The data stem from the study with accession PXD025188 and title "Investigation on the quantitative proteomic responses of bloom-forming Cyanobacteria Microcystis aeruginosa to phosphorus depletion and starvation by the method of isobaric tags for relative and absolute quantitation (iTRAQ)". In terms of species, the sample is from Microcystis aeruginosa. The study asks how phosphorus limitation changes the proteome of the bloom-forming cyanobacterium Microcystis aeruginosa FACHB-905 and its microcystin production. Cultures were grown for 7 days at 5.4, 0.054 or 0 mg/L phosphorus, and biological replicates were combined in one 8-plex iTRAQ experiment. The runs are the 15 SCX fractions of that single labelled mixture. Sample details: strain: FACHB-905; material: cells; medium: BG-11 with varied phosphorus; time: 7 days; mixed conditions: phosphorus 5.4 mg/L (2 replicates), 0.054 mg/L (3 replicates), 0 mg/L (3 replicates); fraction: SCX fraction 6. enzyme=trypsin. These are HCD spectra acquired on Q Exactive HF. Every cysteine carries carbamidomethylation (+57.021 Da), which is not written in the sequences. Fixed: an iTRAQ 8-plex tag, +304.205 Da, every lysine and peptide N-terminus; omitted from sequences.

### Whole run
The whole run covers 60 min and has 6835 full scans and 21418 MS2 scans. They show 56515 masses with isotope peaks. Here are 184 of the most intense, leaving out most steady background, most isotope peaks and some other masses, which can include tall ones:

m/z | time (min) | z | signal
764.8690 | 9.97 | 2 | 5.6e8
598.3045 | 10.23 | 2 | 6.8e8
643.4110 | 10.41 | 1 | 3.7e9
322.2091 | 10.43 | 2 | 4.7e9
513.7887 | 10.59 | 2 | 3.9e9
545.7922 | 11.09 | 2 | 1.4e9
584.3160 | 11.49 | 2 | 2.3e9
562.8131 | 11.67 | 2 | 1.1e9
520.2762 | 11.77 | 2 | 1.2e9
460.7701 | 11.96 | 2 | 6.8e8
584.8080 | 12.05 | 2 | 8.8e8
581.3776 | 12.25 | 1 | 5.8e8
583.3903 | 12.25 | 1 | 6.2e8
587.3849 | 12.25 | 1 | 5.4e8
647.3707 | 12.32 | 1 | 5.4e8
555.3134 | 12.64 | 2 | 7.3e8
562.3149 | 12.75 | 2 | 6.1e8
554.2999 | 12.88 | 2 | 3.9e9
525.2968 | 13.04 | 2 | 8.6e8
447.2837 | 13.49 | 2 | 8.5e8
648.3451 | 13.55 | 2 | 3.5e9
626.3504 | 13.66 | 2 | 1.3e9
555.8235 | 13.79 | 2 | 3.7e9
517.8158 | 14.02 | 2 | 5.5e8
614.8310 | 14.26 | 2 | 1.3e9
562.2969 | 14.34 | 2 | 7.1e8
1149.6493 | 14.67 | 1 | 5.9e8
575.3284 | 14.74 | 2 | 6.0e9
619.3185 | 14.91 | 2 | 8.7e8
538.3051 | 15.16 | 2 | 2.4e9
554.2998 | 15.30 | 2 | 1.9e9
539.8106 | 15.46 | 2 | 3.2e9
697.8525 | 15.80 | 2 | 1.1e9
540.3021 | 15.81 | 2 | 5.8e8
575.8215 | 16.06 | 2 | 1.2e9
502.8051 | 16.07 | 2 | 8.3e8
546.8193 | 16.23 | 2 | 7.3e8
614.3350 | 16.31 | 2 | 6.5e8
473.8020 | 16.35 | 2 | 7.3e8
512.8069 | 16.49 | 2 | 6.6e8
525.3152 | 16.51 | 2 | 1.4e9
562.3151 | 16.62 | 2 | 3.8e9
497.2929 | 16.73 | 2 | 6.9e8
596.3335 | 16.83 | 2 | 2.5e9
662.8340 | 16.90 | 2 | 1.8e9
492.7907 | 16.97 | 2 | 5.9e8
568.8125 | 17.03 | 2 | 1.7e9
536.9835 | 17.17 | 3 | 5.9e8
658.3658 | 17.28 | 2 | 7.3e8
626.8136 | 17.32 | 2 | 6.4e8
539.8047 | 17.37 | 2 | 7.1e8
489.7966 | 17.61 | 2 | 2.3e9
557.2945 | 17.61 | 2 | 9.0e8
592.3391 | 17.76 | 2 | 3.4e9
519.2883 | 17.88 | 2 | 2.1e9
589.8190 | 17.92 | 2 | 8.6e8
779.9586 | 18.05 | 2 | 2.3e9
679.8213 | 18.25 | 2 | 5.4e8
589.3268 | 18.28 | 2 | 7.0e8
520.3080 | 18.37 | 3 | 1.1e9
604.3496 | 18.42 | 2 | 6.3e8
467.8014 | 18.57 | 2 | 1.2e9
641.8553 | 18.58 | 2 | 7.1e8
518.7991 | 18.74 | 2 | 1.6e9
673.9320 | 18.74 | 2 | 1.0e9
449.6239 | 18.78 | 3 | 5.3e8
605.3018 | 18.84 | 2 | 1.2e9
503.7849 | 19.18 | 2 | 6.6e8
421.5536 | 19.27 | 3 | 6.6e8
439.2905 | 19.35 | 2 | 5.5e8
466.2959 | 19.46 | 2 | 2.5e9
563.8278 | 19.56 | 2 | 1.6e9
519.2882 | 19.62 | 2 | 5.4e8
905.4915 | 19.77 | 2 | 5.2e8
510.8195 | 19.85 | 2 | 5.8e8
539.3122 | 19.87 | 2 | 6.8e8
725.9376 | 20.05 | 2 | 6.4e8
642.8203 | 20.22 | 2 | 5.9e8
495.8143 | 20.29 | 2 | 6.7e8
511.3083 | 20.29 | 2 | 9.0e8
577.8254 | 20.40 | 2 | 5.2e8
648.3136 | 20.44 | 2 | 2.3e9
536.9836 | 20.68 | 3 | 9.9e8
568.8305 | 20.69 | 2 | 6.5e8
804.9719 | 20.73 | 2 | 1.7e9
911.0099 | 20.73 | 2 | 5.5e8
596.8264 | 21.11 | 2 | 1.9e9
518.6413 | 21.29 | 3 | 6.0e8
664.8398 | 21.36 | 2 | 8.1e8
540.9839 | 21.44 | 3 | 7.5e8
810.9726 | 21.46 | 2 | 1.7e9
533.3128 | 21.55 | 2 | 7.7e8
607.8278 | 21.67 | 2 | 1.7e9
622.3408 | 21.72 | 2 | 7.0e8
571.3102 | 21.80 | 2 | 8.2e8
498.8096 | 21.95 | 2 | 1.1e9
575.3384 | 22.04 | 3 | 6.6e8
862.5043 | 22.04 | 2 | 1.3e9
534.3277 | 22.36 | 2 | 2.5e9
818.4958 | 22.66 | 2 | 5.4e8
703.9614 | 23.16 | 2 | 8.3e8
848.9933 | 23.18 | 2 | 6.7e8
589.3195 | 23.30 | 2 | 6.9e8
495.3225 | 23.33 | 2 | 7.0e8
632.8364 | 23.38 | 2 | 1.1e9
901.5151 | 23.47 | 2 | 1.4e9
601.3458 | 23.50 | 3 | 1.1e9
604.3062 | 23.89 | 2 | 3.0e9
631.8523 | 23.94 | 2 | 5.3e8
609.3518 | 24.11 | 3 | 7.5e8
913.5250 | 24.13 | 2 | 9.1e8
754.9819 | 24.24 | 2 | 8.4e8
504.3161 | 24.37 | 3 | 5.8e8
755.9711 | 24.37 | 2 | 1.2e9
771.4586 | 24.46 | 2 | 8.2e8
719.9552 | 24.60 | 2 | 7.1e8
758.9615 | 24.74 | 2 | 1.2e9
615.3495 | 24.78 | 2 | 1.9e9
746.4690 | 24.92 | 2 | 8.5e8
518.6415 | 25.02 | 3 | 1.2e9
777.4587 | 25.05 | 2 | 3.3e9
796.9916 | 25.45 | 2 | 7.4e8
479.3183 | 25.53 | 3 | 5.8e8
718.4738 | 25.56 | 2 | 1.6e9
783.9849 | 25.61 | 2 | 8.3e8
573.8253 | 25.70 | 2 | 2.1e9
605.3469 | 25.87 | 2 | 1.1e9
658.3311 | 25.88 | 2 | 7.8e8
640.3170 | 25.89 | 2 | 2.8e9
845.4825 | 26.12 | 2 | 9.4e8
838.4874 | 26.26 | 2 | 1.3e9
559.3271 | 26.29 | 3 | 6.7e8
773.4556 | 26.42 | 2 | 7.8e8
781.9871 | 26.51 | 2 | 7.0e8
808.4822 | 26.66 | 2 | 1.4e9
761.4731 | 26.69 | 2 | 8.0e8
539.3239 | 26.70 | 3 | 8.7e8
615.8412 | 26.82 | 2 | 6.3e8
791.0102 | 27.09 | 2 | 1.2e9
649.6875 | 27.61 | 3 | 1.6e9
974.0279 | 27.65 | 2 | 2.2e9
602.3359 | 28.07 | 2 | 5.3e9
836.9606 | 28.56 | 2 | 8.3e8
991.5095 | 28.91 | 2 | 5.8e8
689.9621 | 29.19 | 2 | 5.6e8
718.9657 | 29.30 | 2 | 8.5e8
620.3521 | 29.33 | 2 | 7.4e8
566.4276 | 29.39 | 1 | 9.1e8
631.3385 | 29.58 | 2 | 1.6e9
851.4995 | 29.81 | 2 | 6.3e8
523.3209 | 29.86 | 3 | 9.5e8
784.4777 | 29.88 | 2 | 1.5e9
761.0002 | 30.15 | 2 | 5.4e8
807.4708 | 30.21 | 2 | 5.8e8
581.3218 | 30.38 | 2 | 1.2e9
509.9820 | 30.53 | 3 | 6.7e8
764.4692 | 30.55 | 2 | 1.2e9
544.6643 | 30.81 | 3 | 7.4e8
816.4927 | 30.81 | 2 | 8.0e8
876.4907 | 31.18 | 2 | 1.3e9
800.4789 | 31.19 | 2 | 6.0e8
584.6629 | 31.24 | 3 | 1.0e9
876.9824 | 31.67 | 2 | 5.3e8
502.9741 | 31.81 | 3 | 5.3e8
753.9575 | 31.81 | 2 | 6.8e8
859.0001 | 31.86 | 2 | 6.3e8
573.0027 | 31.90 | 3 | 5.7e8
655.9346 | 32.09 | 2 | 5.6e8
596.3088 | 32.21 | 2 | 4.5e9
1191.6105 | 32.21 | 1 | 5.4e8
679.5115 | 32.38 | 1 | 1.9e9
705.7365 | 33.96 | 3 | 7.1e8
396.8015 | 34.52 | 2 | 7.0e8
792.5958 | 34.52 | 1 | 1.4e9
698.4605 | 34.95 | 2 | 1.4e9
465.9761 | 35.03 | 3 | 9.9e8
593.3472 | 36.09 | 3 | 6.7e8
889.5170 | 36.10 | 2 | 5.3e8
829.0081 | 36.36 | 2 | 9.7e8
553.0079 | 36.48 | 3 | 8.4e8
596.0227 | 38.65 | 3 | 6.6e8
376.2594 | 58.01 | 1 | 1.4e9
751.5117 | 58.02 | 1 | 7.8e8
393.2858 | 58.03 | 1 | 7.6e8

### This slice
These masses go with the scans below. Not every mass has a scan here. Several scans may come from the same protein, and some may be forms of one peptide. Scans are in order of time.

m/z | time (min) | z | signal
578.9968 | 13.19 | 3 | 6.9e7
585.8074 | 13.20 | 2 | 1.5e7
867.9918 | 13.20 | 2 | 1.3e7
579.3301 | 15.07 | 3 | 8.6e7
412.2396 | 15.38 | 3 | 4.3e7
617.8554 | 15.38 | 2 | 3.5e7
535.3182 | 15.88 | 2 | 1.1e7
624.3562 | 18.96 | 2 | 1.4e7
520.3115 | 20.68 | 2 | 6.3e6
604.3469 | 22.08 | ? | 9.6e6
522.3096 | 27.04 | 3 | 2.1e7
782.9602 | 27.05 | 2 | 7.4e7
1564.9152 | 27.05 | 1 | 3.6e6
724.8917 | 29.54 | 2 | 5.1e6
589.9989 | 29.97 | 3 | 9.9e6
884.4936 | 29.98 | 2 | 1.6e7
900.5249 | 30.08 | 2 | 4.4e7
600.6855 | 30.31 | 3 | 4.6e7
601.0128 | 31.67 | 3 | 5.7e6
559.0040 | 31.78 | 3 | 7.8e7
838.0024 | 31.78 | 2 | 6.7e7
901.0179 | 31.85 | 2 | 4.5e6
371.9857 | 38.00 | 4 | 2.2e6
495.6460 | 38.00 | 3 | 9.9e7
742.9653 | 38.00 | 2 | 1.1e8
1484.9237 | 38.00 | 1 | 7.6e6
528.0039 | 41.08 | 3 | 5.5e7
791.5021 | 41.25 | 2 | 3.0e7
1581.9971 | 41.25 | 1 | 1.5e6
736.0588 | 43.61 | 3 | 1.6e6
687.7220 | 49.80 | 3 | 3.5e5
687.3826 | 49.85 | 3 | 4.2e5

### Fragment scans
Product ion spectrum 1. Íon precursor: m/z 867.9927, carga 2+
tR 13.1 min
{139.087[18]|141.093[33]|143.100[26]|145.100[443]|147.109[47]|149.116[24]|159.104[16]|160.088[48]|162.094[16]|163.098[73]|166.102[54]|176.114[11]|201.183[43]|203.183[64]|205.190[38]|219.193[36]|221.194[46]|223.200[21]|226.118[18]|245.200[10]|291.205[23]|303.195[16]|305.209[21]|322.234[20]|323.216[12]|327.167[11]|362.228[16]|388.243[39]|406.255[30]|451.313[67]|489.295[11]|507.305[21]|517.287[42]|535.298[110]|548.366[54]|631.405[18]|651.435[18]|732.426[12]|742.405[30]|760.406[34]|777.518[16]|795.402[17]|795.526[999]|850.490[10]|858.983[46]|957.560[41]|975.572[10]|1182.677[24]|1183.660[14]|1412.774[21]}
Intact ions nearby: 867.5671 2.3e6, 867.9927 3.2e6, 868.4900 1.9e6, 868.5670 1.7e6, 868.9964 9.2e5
Possible identities:
* TEPQPTQTPK, probability 99%
Source protein: CAB/ELIP/HLIP-related protein (MAE_22040, B0JG21)
Interpreted peaks: whole tag 305.209, b1 406.255, y1 451.313, a2 507.305, b2-H2O 517.287, b2 535.298, y2 548.366, y3-H2O 631.405, b4 760.406, prec-H2O++ 858.983, y6-H2O 957.560, y6 975.572, y8-H2O 1182.677, y8-NH3 1183.660

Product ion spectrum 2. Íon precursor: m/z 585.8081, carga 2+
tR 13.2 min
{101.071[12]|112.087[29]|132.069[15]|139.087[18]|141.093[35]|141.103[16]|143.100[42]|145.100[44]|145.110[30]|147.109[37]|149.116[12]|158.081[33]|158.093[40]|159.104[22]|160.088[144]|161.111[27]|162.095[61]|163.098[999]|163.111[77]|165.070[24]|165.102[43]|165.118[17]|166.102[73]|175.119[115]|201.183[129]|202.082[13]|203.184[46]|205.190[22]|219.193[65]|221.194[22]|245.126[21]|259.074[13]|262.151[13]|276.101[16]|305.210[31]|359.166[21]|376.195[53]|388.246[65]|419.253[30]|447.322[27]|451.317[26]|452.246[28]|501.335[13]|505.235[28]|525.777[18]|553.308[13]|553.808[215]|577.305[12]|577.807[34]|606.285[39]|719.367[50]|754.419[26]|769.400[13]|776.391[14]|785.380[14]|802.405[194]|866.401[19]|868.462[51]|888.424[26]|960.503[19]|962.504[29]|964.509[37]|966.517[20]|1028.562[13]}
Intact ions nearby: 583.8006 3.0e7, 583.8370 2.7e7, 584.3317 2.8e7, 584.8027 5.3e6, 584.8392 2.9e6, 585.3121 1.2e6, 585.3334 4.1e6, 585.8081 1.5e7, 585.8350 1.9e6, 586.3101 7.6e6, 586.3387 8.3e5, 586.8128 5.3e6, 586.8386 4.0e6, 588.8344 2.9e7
Possible identities:
* M(+15.99)ITENSR, probability 90%
Source protein: PRC-barrel domain-containing protein (MAE_59630, B0JJ77)
Interpreted peaks: immonium R-NH3 112.087, y1-NH3 158.093, y1 175.119, y2-NH3 245.126, y2 262.151, whole tag 305.210, y3-NH3 359.166, y3 376.195, b1 452.246, b2-CH4SO 501.335, y4 505.235, prec-CH4SO++ 553.808, y5 606.285, y6 719.367

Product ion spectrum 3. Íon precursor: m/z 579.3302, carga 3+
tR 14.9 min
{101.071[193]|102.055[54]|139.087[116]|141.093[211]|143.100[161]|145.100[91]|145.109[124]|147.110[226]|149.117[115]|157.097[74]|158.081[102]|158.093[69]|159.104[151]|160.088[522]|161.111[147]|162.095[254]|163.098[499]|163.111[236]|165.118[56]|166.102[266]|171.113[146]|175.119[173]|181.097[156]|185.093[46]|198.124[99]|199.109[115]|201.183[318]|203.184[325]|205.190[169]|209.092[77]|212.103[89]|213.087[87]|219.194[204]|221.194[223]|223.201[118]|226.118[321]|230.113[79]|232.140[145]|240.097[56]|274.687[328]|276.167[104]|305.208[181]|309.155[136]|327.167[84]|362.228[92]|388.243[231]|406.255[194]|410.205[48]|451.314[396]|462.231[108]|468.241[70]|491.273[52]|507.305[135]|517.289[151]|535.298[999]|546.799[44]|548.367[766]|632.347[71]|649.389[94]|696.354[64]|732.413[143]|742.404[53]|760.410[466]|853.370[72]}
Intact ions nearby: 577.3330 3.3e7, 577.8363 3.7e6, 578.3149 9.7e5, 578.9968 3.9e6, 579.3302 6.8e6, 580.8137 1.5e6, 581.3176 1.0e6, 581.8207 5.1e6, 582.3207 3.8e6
Possible identities:
* TEPQPTQTPK selected as M+1, probability 95%
Source protein: CAB/ELIP/HLIP-related protein (MAE_22040, B0JG21)
Interpreted peaks: immonium Q 101.071, immonium E 102.055, y2++ 274.687, whole tag 305.208, b1 406.255, y1 451.314, a2 507.305, b2-H2O 517.289, b2 535.298, y2 548.367, b3 632.347, a4 732.413, b4-H2O 742.404, b4 760.410

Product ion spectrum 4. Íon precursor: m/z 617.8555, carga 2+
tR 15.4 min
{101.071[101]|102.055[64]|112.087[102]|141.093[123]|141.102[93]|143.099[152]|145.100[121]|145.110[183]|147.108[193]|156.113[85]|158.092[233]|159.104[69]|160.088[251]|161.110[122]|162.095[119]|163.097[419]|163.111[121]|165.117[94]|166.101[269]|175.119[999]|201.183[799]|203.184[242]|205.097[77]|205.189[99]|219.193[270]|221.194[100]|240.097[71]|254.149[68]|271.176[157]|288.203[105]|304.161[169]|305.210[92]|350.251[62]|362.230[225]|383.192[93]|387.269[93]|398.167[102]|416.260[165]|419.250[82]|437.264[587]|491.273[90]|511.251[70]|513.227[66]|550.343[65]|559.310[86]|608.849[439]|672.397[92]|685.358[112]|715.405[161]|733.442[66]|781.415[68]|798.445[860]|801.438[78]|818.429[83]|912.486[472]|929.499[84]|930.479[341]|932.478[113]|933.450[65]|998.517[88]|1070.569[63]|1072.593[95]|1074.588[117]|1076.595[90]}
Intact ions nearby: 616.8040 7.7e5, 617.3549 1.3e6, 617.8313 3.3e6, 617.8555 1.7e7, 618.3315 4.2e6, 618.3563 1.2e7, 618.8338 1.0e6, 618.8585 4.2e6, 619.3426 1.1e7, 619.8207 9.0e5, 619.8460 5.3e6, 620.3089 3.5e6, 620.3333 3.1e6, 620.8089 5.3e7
Possible identities:
* GGTGIEQLR, probability 99%
Source protein: Small ribosomal subunit protein uS3 (rpsC, B0JHZ7)
Interpreted peaks: immonium Q 101.071, immonium E 102.055, immonium R-NH3 112.087, y1-NH3 158.092, y1 175.119, y2-NH3 271.176, y2 288.203, whole tag 305.210, b1 362.230, y3 416.260, b2 419.250, b4-H2O 559.310, prec-H2O++ 608.849, b5-H2O 672.397, y6 715.405, y7-H2O 798.445, b6-H2O 801.438, b7-H2O 929.499, b7-NH3 930.479

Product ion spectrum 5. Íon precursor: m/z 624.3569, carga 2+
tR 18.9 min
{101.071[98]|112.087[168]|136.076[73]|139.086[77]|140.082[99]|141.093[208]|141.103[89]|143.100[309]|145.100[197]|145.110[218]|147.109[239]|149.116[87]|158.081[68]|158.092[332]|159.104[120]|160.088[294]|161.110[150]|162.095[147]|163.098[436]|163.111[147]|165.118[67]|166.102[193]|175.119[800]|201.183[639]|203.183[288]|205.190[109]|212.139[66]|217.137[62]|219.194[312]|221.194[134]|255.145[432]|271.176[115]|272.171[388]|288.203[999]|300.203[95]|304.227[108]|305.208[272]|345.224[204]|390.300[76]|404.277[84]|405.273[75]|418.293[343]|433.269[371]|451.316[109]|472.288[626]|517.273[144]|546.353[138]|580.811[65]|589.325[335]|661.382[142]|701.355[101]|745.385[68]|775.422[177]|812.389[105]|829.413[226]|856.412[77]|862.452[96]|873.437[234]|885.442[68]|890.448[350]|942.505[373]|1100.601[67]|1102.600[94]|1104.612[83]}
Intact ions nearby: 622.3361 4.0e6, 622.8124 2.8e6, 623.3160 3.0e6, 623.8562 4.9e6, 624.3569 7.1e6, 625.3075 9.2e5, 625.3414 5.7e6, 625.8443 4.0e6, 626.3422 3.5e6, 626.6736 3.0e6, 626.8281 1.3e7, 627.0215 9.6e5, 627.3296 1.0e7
Possible identities:
* IQNDSIPR selected as M+1, probability 99%
Source protein: Thylakoid membrane protein (MAE_26040, B0JIC8)
Interpreted peaks: immonium Q 101.071, immonium R-NH3 112.087, y1-NH3 158.092, y1 175.119, y2-NH3 255.145, y2 272.171, a1 390.300, b1 418.293, y4 472.288, b2 546.353, y6 701.355, b4 775.422, y7-NH3 812.389, y7 829.413, b5 862.452

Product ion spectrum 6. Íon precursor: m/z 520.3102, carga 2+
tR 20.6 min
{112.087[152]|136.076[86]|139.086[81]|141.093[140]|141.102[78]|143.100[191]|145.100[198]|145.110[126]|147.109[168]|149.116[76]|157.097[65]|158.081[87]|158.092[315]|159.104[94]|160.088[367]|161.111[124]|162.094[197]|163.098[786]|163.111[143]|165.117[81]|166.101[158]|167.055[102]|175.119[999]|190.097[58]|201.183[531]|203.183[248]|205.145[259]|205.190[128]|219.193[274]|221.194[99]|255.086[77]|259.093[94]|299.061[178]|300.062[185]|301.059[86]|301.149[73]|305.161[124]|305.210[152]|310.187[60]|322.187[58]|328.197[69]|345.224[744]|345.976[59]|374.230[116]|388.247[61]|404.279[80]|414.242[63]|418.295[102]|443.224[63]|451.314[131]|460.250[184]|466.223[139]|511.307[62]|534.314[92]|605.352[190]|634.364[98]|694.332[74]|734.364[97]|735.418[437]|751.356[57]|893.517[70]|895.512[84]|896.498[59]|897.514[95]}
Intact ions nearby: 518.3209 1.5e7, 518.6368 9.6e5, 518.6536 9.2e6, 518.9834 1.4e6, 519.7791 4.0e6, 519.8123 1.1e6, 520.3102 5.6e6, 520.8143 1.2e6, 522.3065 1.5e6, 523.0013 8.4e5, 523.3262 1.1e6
Possible identities:
* TGAAIFR, probability 99%
Source protein: Endonuclease GajA/Old nuclease/RecF-like AAA domain-containing protein (MAE_17480, B0JW90)
Interpreted peaks: immonium R-NH3 112.087, y1-NH3 158.092, y1 175.119, y2-NH3 305.161, whole tag 305.210, y2 322.187, prec-H2O++ 511.307, b3 534.314, b4 605.352, y6 634.364

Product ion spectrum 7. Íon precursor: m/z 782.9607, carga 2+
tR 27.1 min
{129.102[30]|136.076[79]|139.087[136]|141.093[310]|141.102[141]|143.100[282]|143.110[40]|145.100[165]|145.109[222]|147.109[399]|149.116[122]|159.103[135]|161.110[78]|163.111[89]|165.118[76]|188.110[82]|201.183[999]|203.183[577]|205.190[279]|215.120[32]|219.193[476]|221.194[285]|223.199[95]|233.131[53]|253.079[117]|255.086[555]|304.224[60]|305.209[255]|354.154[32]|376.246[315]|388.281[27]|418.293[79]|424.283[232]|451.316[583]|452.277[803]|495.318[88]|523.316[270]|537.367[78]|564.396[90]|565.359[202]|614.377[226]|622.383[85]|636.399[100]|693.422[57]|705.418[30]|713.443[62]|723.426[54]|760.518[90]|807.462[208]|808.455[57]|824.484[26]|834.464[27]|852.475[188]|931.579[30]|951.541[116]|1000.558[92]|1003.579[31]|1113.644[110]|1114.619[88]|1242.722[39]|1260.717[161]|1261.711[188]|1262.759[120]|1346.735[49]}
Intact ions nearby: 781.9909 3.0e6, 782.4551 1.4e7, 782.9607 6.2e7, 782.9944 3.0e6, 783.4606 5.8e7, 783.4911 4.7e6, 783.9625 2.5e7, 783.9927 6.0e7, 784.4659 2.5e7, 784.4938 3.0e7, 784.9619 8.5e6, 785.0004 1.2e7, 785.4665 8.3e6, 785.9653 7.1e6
Possible identities:
* FIGTEVYK, probability 99%
Source protein: D-3-phosphoglycerate dehydrogenase (serA, B0JX04)
Interpreted peaks: immonium Y 136.076, whole tag 305.209, a1 424.283, y1 451.316, b1 452.277, a2 537.367, b2 565.359, y2 614.377, b3 622.383, b4-H2O 705.418, y3 713.443, b4 723.426, y4-H2O 824.484, b5-H2O 834.464, b5 852.475, b6 951.541, y6 1000.558, y7 1113.644, b7 1114.619

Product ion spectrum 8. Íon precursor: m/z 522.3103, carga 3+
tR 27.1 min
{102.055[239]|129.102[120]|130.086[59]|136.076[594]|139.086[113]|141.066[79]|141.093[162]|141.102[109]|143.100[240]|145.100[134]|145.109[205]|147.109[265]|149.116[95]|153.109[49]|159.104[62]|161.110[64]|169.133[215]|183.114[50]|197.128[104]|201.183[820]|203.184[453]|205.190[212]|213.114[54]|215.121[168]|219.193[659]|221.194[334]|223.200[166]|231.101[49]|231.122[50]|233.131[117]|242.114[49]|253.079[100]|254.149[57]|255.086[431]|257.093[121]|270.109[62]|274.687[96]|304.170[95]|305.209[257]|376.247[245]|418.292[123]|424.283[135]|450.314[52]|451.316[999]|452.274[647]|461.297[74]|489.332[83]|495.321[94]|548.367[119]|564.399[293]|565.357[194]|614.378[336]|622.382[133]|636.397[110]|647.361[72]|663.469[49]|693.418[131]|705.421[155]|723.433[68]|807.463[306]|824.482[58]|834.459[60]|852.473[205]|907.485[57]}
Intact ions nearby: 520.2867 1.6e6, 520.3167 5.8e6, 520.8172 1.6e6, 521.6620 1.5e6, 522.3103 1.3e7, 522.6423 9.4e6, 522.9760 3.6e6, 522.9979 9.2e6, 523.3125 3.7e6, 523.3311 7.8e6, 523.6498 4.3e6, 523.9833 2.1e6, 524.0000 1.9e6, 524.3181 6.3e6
Same neutral mass as scan 7, at another charge and at about the same time. Recurring here: that scan's b1, b2, b3, b4, b5, y1 and y2.
Possible identities:
* FIGTEVYK, probability 99%
Source protein: D-3-phosphoglycerate dehydrogenase (serA, B0JX04)
Interpreted peaks: immonium E 102.055, immonium Y 136.076, whole tag 305.209, a1 424.283, y1 451.316, b1 452.274, b2 565.357, y2 614.378, b3 622.382, b4-H2O 705.421, b4 723.433, y4-H2O 824.482, b5-H2O 834.459, b5 852.473

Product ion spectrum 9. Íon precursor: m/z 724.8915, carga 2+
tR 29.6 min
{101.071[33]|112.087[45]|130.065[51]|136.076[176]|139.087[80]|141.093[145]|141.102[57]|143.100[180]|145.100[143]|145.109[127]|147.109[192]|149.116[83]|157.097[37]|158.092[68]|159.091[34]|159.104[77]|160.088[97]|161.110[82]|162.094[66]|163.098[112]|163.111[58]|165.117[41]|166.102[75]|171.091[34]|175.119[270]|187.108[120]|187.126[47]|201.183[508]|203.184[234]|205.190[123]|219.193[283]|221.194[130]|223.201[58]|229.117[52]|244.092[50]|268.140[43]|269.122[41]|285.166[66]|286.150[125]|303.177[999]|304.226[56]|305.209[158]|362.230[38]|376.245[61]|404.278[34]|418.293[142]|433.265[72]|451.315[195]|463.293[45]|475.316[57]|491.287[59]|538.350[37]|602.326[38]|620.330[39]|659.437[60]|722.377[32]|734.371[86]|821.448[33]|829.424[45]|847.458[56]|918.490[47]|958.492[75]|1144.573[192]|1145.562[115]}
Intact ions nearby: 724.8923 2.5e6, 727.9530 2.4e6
Possible identities:
* WENLAIDQR, probability 99%
Source protein: Thylakoid membrane protein (MAE_26040, B0JIC8)
Interpreted peaks: immonium Q 101.071, immonium R-NH3 112.087, y1-NH3 158.092, immonium W 159.091, y1 175.119, y2-H2O 285.166, y2-NH3 286.150, y2 303.177, whole tag 305.209, a1 463.293, b1 491.287, y5 602.326, b2 620.330, b3 734.371, b4 847.458, b5 918.490, y8 958.492

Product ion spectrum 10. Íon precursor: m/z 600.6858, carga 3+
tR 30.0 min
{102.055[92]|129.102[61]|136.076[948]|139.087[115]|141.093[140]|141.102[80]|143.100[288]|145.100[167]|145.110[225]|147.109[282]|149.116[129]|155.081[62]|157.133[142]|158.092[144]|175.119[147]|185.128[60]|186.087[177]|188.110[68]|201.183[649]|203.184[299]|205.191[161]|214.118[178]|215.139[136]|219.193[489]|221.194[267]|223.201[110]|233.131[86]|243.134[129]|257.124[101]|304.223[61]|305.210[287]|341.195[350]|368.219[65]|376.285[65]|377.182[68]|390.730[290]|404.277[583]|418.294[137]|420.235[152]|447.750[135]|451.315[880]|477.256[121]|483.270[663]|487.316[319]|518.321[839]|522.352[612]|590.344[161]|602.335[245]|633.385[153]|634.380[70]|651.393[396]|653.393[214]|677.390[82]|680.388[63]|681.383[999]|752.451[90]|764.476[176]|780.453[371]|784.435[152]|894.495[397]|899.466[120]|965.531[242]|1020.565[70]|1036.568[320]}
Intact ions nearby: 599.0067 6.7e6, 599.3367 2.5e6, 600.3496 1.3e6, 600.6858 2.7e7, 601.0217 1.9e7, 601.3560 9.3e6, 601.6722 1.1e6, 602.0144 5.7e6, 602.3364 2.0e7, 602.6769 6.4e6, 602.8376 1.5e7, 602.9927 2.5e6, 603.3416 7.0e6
Possible identities:
* VNYVNAAIEAK, probability 99%
Source protein: D-3-phosphoglycerate dehydrogenase (serA, B0JX04)
Interpreted peaks: immonium E 102.055, immonium Y 136.076, AI-CO internal 157.133, NA-CO internal 158.092, AI internal 185.128, NA internal 186.087, VN internal 214.118, IE-CO internal 215.139, IE internal 243.134, NAA internal 257.124, whole tag 305.210, a1 376.285, NYV internal 377.182, b1 404.277, y1 451.315, b2 518.321, y2 522.352, y3-H2O 633.385, y3 651.393, a3 653.393, b3 681.383, a4 752.451, y4 764.476, b4 780.453, b5 894.495, b6 965.531, b7 1036.568

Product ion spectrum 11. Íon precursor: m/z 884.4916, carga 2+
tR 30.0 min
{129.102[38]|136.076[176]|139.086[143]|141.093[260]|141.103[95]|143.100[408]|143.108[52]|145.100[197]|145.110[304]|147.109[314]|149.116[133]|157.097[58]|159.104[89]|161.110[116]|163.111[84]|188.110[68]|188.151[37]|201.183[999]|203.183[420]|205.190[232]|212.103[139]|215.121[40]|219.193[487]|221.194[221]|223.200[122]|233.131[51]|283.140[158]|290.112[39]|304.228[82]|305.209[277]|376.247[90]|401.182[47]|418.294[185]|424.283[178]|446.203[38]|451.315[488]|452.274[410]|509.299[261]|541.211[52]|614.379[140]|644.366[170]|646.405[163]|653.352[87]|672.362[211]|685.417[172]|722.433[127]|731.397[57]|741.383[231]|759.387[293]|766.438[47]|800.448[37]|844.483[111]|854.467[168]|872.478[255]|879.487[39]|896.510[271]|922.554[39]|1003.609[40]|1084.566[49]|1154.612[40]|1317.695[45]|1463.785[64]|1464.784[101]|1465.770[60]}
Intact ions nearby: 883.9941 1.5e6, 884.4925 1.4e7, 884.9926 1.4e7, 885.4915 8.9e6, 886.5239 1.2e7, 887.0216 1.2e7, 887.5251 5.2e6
Possible identities:
* FGYSLPNAYK, probability 99%
Source protein: Thylakoid membrane protein (MAE_26040, B0JIC8)
Interpreted peaks: immonium Y 136.076, PNA internal 283.140, whole tag 305.209, a1 424.283, PNAY internal 446.203, y1 451.315, b1 452.274, b2 509.299, y2 614.379, a3 644.366, b3 672.362, y3 685.417, a4 731.397, b4-H2O 741.383, b4 759.387, a5 844.483, b5-H2O 854.467, b5 872.478, y5-NH3 879.487, y5 896.510, b8 1154.612

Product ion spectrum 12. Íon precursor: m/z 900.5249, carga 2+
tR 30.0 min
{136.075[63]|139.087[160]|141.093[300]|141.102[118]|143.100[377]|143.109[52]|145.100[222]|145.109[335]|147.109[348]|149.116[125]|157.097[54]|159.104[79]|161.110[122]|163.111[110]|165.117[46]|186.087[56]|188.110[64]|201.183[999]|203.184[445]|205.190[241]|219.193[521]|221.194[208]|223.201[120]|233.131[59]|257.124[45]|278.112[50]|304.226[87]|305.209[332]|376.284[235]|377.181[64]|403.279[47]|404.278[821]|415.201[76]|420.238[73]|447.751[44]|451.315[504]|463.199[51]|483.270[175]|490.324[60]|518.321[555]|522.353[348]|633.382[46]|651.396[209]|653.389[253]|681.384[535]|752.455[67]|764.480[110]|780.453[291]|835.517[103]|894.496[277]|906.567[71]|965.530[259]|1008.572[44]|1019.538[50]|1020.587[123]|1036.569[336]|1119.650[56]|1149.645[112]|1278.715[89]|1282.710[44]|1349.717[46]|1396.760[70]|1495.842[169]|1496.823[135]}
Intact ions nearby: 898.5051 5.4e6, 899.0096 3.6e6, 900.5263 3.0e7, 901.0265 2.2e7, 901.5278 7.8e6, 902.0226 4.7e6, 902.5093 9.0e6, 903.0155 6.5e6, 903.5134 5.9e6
Same neutral mass as scan 10, in a different charge state and at about the same time. Shared peaks include scan 10's b4, b5, b6, b7, y1, y2, y3 and y4.
Possible identities:
* VNYVNAAIEAK, probability 99%
Source protein: D-3-phosphoglycerate dehydrogenase (serA, B0JX04)
Interpreted peaks: immonium Y 136.075, NA internal 186.087, NAA internal 257.124, NY internal 278.112, whole tag 305.209, a1 376.284, NYV internal 377.181, b1 404.278, y1 451.315, a2 490.324, b2 518.321, y2 522.353, y3-H2O 633.382, y3 651.396, a3 653.389, b3 681.384, a4 752.455, y4 764.480, b4 780.453, y5 835.517, b5 894.496, y6 906.567, b6 965.530, a7 1008.572, b7-NH3 1019.538, y7 1020.587, b7 1036.569, y8 1119.650, b8 1149.645, b9 1278.715, y9 1282.710, b10 1349.717, y10 1396.760

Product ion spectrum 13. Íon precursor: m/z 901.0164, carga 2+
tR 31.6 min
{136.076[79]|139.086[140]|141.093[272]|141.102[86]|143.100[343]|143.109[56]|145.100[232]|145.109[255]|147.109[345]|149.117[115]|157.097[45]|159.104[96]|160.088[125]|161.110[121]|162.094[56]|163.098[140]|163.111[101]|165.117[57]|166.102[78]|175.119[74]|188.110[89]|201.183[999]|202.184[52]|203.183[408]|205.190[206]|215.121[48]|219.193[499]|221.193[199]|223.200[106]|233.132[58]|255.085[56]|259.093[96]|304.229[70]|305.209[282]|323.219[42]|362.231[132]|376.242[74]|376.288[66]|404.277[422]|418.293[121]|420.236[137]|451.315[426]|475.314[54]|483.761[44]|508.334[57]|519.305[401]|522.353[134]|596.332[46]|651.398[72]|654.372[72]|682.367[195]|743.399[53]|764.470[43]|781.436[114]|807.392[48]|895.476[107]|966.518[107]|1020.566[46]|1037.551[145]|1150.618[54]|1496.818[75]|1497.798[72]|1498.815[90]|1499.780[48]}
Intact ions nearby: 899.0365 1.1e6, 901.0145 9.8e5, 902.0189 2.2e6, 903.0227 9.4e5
Relative to scan 10, the neutral mass is about 0.98 Da heavier. Shared peaks include that scan's b1, y1, y2, y3 and y4. Moved by the same mass: that scan's b2 to 519.305, b3 to 682.367, b4 to 781.436, b5 to 895.476, b6 to 966.518.
Possible identities:
* VN(+0.98)YVNAAIEAK, probability 99%
Source protein: D-3-phosphoglycerate dehydrogenase (serA, B0JX04)
Interpreted peaks: immonium Y 136.076, whole tag 305.209, a1 376.288, b1 404.277, y1 451.315, b2 519.305, y2 522.353, y3 651.398, a3 654.372, b3 682.367, y4 764.470, b4 781.436, b5 895.476, b6 966.518, b7 1037.551, b8 1150.618

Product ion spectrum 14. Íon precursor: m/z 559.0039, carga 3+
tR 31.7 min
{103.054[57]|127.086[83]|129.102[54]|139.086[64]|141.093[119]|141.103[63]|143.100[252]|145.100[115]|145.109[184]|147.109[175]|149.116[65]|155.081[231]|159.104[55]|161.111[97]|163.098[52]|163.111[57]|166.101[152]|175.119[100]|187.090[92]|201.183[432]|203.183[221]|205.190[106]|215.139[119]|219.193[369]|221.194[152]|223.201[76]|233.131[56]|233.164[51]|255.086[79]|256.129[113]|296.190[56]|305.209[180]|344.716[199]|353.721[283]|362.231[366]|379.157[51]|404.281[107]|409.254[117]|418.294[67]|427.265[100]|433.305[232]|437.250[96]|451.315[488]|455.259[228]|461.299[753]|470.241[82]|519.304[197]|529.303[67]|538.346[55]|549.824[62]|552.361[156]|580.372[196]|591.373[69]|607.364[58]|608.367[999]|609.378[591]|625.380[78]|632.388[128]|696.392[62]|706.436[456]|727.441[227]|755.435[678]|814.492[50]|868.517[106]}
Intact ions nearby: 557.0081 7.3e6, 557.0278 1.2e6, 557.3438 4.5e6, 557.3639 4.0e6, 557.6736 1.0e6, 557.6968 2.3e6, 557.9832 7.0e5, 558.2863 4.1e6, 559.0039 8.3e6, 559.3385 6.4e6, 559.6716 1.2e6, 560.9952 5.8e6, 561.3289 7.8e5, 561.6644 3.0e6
Possible identities:
* GVFFITPGTK, probability 99%
Source protein: Large ribosomal subunit assembly factor BipA (bipA, B0JH29)
Interpreted peaks: PG-CO internal 127.086, PG internal 155.081, IT internal 215.139, TPG internal 256.129, y3-H2O++ 296.190, whole tag 305.209, y4-H2O++ 344.716, y4++ 353.721, b1 362.231, a2 433.305, y1 451.315, b2 461.299, y2 552.361, a3 580.372, y3-H2O 591.373, b3 608.367, y3 609.378, y4 706.436, a4 727.441, b4 755.435, b5 868.517

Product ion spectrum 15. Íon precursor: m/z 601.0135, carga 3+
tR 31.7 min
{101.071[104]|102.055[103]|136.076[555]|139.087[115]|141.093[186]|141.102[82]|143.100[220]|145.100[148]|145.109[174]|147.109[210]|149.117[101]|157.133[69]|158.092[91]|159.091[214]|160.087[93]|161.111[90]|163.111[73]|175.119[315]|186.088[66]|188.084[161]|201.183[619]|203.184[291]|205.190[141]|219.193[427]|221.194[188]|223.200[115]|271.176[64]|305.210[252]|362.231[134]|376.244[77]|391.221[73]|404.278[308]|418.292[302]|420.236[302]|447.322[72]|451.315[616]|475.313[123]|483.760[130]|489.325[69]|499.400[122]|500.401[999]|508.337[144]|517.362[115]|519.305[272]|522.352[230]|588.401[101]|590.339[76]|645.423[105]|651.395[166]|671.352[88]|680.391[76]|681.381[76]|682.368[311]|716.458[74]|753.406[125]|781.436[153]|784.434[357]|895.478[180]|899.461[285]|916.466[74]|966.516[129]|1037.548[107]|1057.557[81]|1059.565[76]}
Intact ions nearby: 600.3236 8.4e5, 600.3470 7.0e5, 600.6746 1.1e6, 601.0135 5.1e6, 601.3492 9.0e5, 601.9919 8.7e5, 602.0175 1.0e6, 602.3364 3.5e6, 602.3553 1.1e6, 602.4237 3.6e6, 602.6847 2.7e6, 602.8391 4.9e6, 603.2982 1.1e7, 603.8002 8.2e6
The same neutral mass as scan 13, in a different charge state and at about the same time. The peaks in common include scan 13's b3, b4, b5, b6, b7, y1, y2 and y3.
Possible identities:
* VN(+0.98)YVNAAIEAK, probability 99%
Source protein: D-3-phosphoglycerate dehydrogenase (serA, B0JX04)
Interpreted peaks: immonium E 102.055, immonium Y 136.076, whole tag 305.210, b1 404.278, y1 451.315, b2 519.305, y2 522.352, y3 651.395, b3 682.368, b4 781.436, b5 895.478, b6 966.516, b7 1037.548

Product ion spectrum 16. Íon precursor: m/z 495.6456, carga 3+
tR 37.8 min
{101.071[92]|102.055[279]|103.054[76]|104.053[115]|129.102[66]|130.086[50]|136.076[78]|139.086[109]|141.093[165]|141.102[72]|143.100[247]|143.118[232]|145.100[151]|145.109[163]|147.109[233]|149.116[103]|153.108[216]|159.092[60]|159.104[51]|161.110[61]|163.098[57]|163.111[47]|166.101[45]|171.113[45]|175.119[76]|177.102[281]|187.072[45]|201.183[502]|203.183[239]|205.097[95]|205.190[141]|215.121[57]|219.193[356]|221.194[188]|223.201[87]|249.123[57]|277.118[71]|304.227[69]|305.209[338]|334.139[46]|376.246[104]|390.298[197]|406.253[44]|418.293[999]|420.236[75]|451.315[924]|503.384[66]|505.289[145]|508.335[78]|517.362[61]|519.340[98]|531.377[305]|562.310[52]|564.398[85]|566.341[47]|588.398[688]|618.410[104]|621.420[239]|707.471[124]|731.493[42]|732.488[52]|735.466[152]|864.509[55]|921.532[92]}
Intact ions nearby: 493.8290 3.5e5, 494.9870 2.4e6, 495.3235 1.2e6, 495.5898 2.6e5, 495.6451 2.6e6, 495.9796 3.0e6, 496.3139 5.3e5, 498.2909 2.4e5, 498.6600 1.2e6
Possible identities:
* LLGFEGLK, probability 99%
Source protein: Large ribosomal subunit assembly factor BipA (bipA, B0JH29)
Interpreted peaks: immonium E 102.055, whole tag 305.209, GFE internal 334.139, a1 390.298, b1 418.293, y1 451.315, a2 503.384, b2 531.377, y2 564.398, b3 588.398, y3 621.420, a4 707.471, b4 735.466, b5 864.509, b6 921.532

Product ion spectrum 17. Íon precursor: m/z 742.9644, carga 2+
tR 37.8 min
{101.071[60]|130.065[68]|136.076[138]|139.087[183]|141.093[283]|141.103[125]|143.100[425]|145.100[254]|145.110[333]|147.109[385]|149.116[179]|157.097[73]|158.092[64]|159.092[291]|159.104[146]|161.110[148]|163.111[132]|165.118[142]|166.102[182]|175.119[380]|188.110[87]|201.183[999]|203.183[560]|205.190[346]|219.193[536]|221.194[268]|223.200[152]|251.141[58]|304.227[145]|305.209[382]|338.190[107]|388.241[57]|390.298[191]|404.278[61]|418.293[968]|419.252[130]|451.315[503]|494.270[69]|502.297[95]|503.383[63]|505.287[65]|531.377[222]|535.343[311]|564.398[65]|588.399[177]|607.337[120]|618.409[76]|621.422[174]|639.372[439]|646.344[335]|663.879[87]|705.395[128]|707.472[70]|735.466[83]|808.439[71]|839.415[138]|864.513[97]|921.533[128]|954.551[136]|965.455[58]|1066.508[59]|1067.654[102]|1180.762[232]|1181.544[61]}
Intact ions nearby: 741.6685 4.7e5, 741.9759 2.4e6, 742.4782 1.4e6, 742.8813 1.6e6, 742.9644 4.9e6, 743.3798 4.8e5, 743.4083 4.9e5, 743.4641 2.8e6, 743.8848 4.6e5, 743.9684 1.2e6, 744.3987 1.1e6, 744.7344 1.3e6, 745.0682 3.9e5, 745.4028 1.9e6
The same neutral mass as scan 16, in a different charge state and at about the same time. Recurring here: that scan's b2, b3, b4, b5, b6, y1, y2 and y3.
Possible identities:
* LLGFEGLK, probability 99%
Source protein: Large ribosomal subunit assembly factor BipA (bipA, B0JH29)
Interpreted peaks: whole tag 305.209, a1 390.298, b1 418.293, y1 451.315, a2 503.383, b2 531.377, y2 564.398, b3 588.399, y3 621.422, a4 707.472, b4 735.466, b5 864.513, b6 921.533, y6 954.551

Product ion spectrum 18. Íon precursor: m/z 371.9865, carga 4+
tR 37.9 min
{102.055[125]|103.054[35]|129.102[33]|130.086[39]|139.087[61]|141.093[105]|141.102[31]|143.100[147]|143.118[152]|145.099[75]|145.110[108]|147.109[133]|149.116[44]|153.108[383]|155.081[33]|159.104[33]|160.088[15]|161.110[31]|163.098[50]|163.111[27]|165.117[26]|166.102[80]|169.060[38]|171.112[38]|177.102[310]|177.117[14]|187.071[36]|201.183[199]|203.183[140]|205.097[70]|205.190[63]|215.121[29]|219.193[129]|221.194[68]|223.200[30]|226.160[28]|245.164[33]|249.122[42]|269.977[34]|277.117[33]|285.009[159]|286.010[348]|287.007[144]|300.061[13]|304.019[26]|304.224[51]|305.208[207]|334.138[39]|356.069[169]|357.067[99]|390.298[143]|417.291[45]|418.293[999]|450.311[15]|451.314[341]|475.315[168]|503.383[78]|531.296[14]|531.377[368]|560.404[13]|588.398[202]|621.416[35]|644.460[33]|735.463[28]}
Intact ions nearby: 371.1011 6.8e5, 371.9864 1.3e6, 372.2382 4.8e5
The same neutral mass as scan 16, in a different charge state and at about the same time. Shared peaks include scan 16's b1, b2, b3, b4, y1 and y3.
Possible identities:
* LLGFEGLK, probability 98%
Source protein: Large ribosomal subunit assembly factor BipA (bipA, B0JH29)
Interpreted peaks: immonium E 102.055, y1++ 226.160, whole tag 305.208, GFE internal 334.138, a1 390.298, b1 418.293, y1 451.314, a2 503.383, b2 531.377, a3 560.404, b3 588.398, y3 621.416, b4 735.463

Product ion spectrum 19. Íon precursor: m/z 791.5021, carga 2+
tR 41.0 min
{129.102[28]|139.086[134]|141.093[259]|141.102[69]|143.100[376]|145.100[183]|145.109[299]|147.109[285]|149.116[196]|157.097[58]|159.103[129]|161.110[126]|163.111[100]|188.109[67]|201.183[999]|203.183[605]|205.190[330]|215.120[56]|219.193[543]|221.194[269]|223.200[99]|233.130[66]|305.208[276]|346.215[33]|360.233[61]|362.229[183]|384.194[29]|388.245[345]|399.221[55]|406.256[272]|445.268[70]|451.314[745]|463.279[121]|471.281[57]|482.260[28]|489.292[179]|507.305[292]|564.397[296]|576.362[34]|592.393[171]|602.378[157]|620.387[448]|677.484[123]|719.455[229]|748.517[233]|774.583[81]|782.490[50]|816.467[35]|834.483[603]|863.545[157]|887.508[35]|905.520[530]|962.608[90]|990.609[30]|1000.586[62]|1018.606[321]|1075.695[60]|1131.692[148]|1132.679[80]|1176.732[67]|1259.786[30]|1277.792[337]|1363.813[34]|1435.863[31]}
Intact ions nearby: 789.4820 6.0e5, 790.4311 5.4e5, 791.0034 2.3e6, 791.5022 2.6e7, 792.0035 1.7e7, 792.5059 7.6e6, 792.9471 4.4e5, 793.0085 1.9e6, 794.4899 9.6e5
Possible identities:
* TTLVDALLK, probability 99%
Source protein: Large ribosomal subunit assembly factor BipA (bipA, B0JH29)
Interpreted peaks: whole tag 305.208, LVDA internal 399.221, b1 406.256, y1 451.314, b2-H2O 489.292, b2 507.305, y2 564.397, a3 592.393, b3-H2O 602.378, b3 620.387, y3 677.484, b4 719.455, y4 748.517, prec-H2O++ 782.490, b5-H2O 816.467, b5 834.483, y5 863.545, b6-H2O 887.508, b6 905.520, y6 962.608, a7 990.609, b7-H2O 1000.586, b7 1018.606, y7 1075.695, b8 1131.692, y8 1176.732

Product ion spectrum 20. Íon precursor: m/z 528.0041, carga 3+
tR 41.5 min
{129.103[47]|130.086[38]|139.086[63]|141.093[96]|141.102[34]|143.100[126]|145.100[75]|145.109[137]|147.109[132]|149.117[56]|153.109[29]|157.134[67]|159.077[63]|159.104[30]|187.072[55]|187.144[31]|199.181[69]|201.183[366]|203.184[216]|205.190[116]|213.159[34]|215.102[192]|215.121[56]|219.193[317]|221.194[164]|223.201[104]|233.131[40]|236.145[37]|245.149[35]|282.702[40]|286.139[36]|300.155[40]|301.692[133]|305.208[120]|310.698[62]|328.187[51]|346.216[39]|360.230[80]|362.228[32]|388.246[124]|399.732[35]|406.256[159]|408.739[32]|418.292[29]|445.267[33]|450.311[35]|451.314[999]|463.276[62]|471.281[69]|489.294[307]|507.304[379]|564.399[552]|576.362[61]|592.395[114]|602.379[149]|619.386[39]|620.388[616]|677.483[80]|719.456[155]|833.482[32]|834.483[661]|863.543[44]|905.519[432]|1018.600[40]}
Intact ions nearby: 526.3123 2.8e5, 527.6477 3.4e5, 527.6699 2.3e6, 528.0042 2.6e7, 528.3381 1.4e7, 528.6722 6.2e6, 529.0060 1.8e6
Same neutral mass as scan 19, at another charge and at about the same time. The peaks in common include scan 19's b4, b5, b6, b7, y1, y2, y3 and y5.
Possible identities:
* TTLVDALLK, probability 99%
Source protein: Large ribosomal subunit assembly factor BipA (bipA, B0JH29)
Interpreted peaks: DA-CO internal 159.077, DA internal 187.072, LV internal 213.159, VD internal 215.102, y2++ 282.702, VDA internal 286.139, DAL internal 300.155, whole tag 305.208, LVD internal 328.187, b1 406.256, y1 451.314, b2-H2O 489.294, b2 507.304, y2 564.399, a3 592.395, b3-H2O 602.379, b3 620.388, y3 677.483, b4 719.456, b5 834.483, y5 863.543, b6 905.519, b7 1018.600

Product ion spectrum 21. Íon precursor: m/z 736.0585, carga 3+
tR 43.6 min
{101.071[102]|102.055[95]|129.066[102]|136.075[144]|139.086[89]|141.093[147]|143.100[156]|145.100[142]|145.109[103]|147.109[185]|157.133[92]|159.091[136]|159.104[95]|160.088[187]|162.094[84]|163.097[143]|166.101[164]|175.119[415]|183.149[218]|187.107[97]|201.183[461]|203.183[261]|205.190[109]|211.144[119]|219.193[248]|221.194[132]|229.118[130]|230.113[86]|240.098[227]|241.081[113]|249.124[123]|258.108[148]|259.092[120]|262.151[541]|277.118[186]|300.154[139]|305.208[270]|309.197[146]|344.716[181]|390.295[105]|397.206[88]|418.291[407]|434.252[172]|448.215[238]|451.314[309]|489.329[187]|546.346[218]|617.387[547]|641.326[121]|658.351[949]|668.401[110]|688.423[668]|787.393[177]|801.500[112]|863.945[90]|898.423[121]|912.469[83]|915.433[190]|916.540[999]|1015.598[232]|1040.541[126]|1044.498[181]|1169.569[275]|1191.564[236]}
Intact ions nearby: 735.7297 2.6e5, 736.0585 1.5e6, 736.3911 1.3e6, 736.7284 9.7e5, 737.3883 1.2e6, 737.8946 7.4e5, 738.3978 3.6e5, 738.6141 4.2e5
Possible identities:
* IAGAALDVFEQEPLGESR, probability 99%
Source protein: D-3-phosphoglycerate dehydrogenase (serA, B0JX04)
Interpreted peaks: immonium Q 101.071, immonium E 102.055, AG internal 129.066, y1 175.119, PL-CO internal 183.149, PL internal 211.144, LD internal 229.118, EQ-CO internal 230.113, EQ-H2O internal 240.098, FE-CO internal 249.124, EQ internal 258.108, y2 262.151, FE internal 277.118, ALD internal 300.154, a1 390.295, EPLG internal 397.206, b1 418.291, y4 448.215, b2 489.329, b3 546.346, b4 617.387, y6-NH3 641.326, y6 658.351, b5 688.423, y7 787.393, b6 801.500, y8-NH3 898.423, b7 916.540, b8 1015.598, y9 1044.498, y10 1191.564

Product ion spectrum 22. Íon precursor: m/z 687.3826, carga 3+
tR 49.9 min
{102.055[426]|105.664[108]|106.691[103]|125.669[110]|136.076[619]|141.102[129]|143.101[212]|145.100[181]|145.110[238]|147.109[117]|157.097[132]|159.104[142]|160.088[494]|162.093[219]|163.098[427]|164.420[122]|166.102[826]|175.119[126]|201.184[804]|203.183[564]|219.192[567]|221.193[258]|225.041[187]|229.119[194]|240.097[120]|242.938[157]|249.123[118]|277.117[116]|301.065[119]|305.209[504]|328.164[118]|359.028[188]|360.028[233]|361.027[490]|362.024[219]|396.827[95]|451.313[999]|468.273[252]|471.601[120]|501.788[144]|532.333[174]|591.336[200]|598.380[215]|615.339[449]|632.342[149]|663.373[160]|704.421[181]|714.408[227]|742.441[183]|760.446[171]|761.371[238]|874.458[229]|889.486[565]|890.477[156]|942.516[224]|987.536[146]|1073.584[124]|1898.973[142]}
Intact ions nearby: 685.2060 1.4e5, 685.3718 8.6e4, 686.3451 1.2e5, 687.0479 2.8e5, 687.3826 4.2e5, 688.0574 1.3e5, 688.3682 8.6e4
Possible identities:
* GGIIDELALIEALESGR, probability 99%
Source protein: D-3-phosphoglycerate dehydrogenase (serA, B0JX04)
Interpreted peaks: immonium E 102.055, y3++ 160.088, y1 175.119, whole tag 305.209, b3 532.333, y6 632.342, b5-H2O 742.441, b5 760.446, y7 761.371, y8 874.458, b6 889.486, y9 987.536

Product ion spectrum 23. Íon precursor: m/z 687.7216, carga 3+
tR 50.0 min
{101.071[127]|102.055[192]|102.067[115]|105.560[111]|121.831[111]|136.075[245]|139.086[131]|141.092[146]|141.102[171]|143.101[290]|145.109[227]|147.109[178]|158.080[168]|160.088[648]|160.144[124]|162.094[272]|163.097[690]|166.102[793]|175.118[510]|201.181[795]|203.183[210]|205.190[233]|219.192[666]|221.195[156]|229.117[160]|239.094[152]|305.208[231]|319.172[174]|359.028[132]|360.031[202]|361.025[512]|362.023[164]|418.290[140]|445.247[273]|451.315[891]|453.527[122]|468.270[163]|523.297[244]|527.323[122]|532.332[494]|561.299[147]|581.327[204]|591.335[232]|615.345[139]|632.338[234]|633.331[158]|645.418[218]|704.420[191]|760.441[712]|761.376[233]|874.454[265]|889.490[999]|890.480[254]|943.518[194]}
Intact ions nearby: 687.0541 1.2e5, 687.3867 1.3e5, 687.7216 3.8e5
Possible identities:
* GGIIDELALIEALESGR selected as M+1, probability 99%
Source protein: D-3-phosphoglycerate dehydrogenase (serA, B0JX04)
Interpreted peaks: immonium E 102.055, y3++ 160.088, y1 175.118, y3 319.172, b3 532.332, y5 561.299, y6 632.338, b4 645.418, b5 760.441, y7 761.376, y8 874.454, b6 889.490

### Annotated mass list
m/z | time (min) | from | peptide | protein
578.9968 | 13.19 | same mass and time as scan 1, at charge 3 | TEPQPTQTPK | CAB/ELIP/HLIP-related protein (B0JG21)
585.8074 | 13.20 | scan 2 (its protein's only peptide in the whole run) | M(+15.99)ITENSR | PRC-barrel domain-containing protein (B0JJ77) (rests on one peptide)
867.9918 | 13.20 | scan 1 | TEPQPTQTPK | CAB/ELIP/HLIP-related protein (B0JG21)
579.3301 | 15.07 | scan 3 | TEPQPTQTPK selected as M+1 | CAB/ELIP/HLIP-related protein (B0JG21)
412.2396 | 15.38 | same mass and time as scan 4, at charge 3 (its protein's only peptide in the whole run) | GGTGIEQLR | rpsC (rests on one peptide)
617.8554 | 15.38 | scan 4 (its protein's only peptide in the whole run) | GGTGIEQLR | rpsC (rests on one peptide)
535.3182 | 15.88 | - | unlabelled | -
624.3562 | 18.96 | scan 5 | IQNDSIPR selected as M+1 | Thylakoid membrane protein (B0JIC8)
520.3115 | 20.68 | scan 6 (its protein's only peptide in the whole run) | TGAAIFR | Endonuclease GajA/Old nuclease/RecF-like AAA domain-containing protein (B0JW90) (rests on one peptide)
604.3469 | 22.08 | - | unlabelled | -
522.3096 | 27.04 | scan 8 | FIGTEVYK | serA
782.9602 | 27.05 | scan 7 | FIGTEVYK | serA
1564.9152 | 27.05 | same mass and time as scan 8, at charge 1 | FIGTEVYK | serA
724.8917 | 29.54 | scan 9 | WENLAIDQR | Thylakoid membrane protein (B0JIC8)
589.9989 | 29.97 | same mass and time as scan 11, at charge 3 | FGYSLPNAYK | Thylakoid membrane protein (B0JIC8)
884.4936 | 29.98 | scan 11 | FGYSLPNAYK | Thylakoid membrane protein (B0JIC8)
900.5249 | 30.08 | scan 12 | VNYVNAAIEAK | serA
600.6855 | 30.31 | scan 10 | VNYVNAAIEAK | serA
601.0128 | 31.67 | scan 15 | VN(+0.98)YVNAAIEAK | serA
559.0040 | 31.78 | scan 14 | GVFFITPGTK | bipA
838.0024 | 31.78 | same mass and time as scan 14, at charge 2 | GVFFITPGTK | bipA
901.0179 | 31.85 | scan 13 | VN(+0.98)YVNAAIEAK | serA
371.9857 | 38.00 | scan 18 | LLGFEGLK | bipA
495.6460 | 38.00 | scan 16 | LLGFEGLK | bipA
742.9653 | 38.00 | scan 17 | LLGFEGLK | bipA
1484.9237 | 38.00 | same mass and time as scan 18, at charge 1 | LLGFEGLK | bipA
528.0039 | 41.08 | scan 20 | TTLVDALLK | bipA
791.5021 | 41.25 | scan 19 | TTLVDALLK | bipA
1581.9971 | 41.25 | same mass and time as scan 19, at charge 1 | TTLVDALLK | bipA
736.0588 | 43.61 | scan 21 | IAGAALDVFEQEPLGESR | serA
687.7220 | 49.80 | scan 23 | GGIIDELALIEALESGR selected as M+1 | serA
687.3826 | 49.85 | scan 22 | GGIIDELALIEALESGR | serA

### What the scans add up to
- Scans 5, 9 and 11: 3 peptides of Thylakoid membrane protein (MAE_26040, B0JIC8). These scans cover residues 63-71, 82-89 and 157-166 of its 216 residues.
- Scans 7, 8, 10, 12, 13, 15, 21, 22 and 23: 4 peptides of D-3-phosphoglycerate dehydrogenase (serA, B0JX04). These scans cover residues 132-139, 231-265 and 381-391 of its 525 residues.
- Scans 14, 16, 17, 18, 19 and 20: 3 peptides of Large ribosomal subunit assembly factor BipA (bipA, B0JH29). These scans cover residues 19-27, 254-261 and 507-516 of its 597 residues.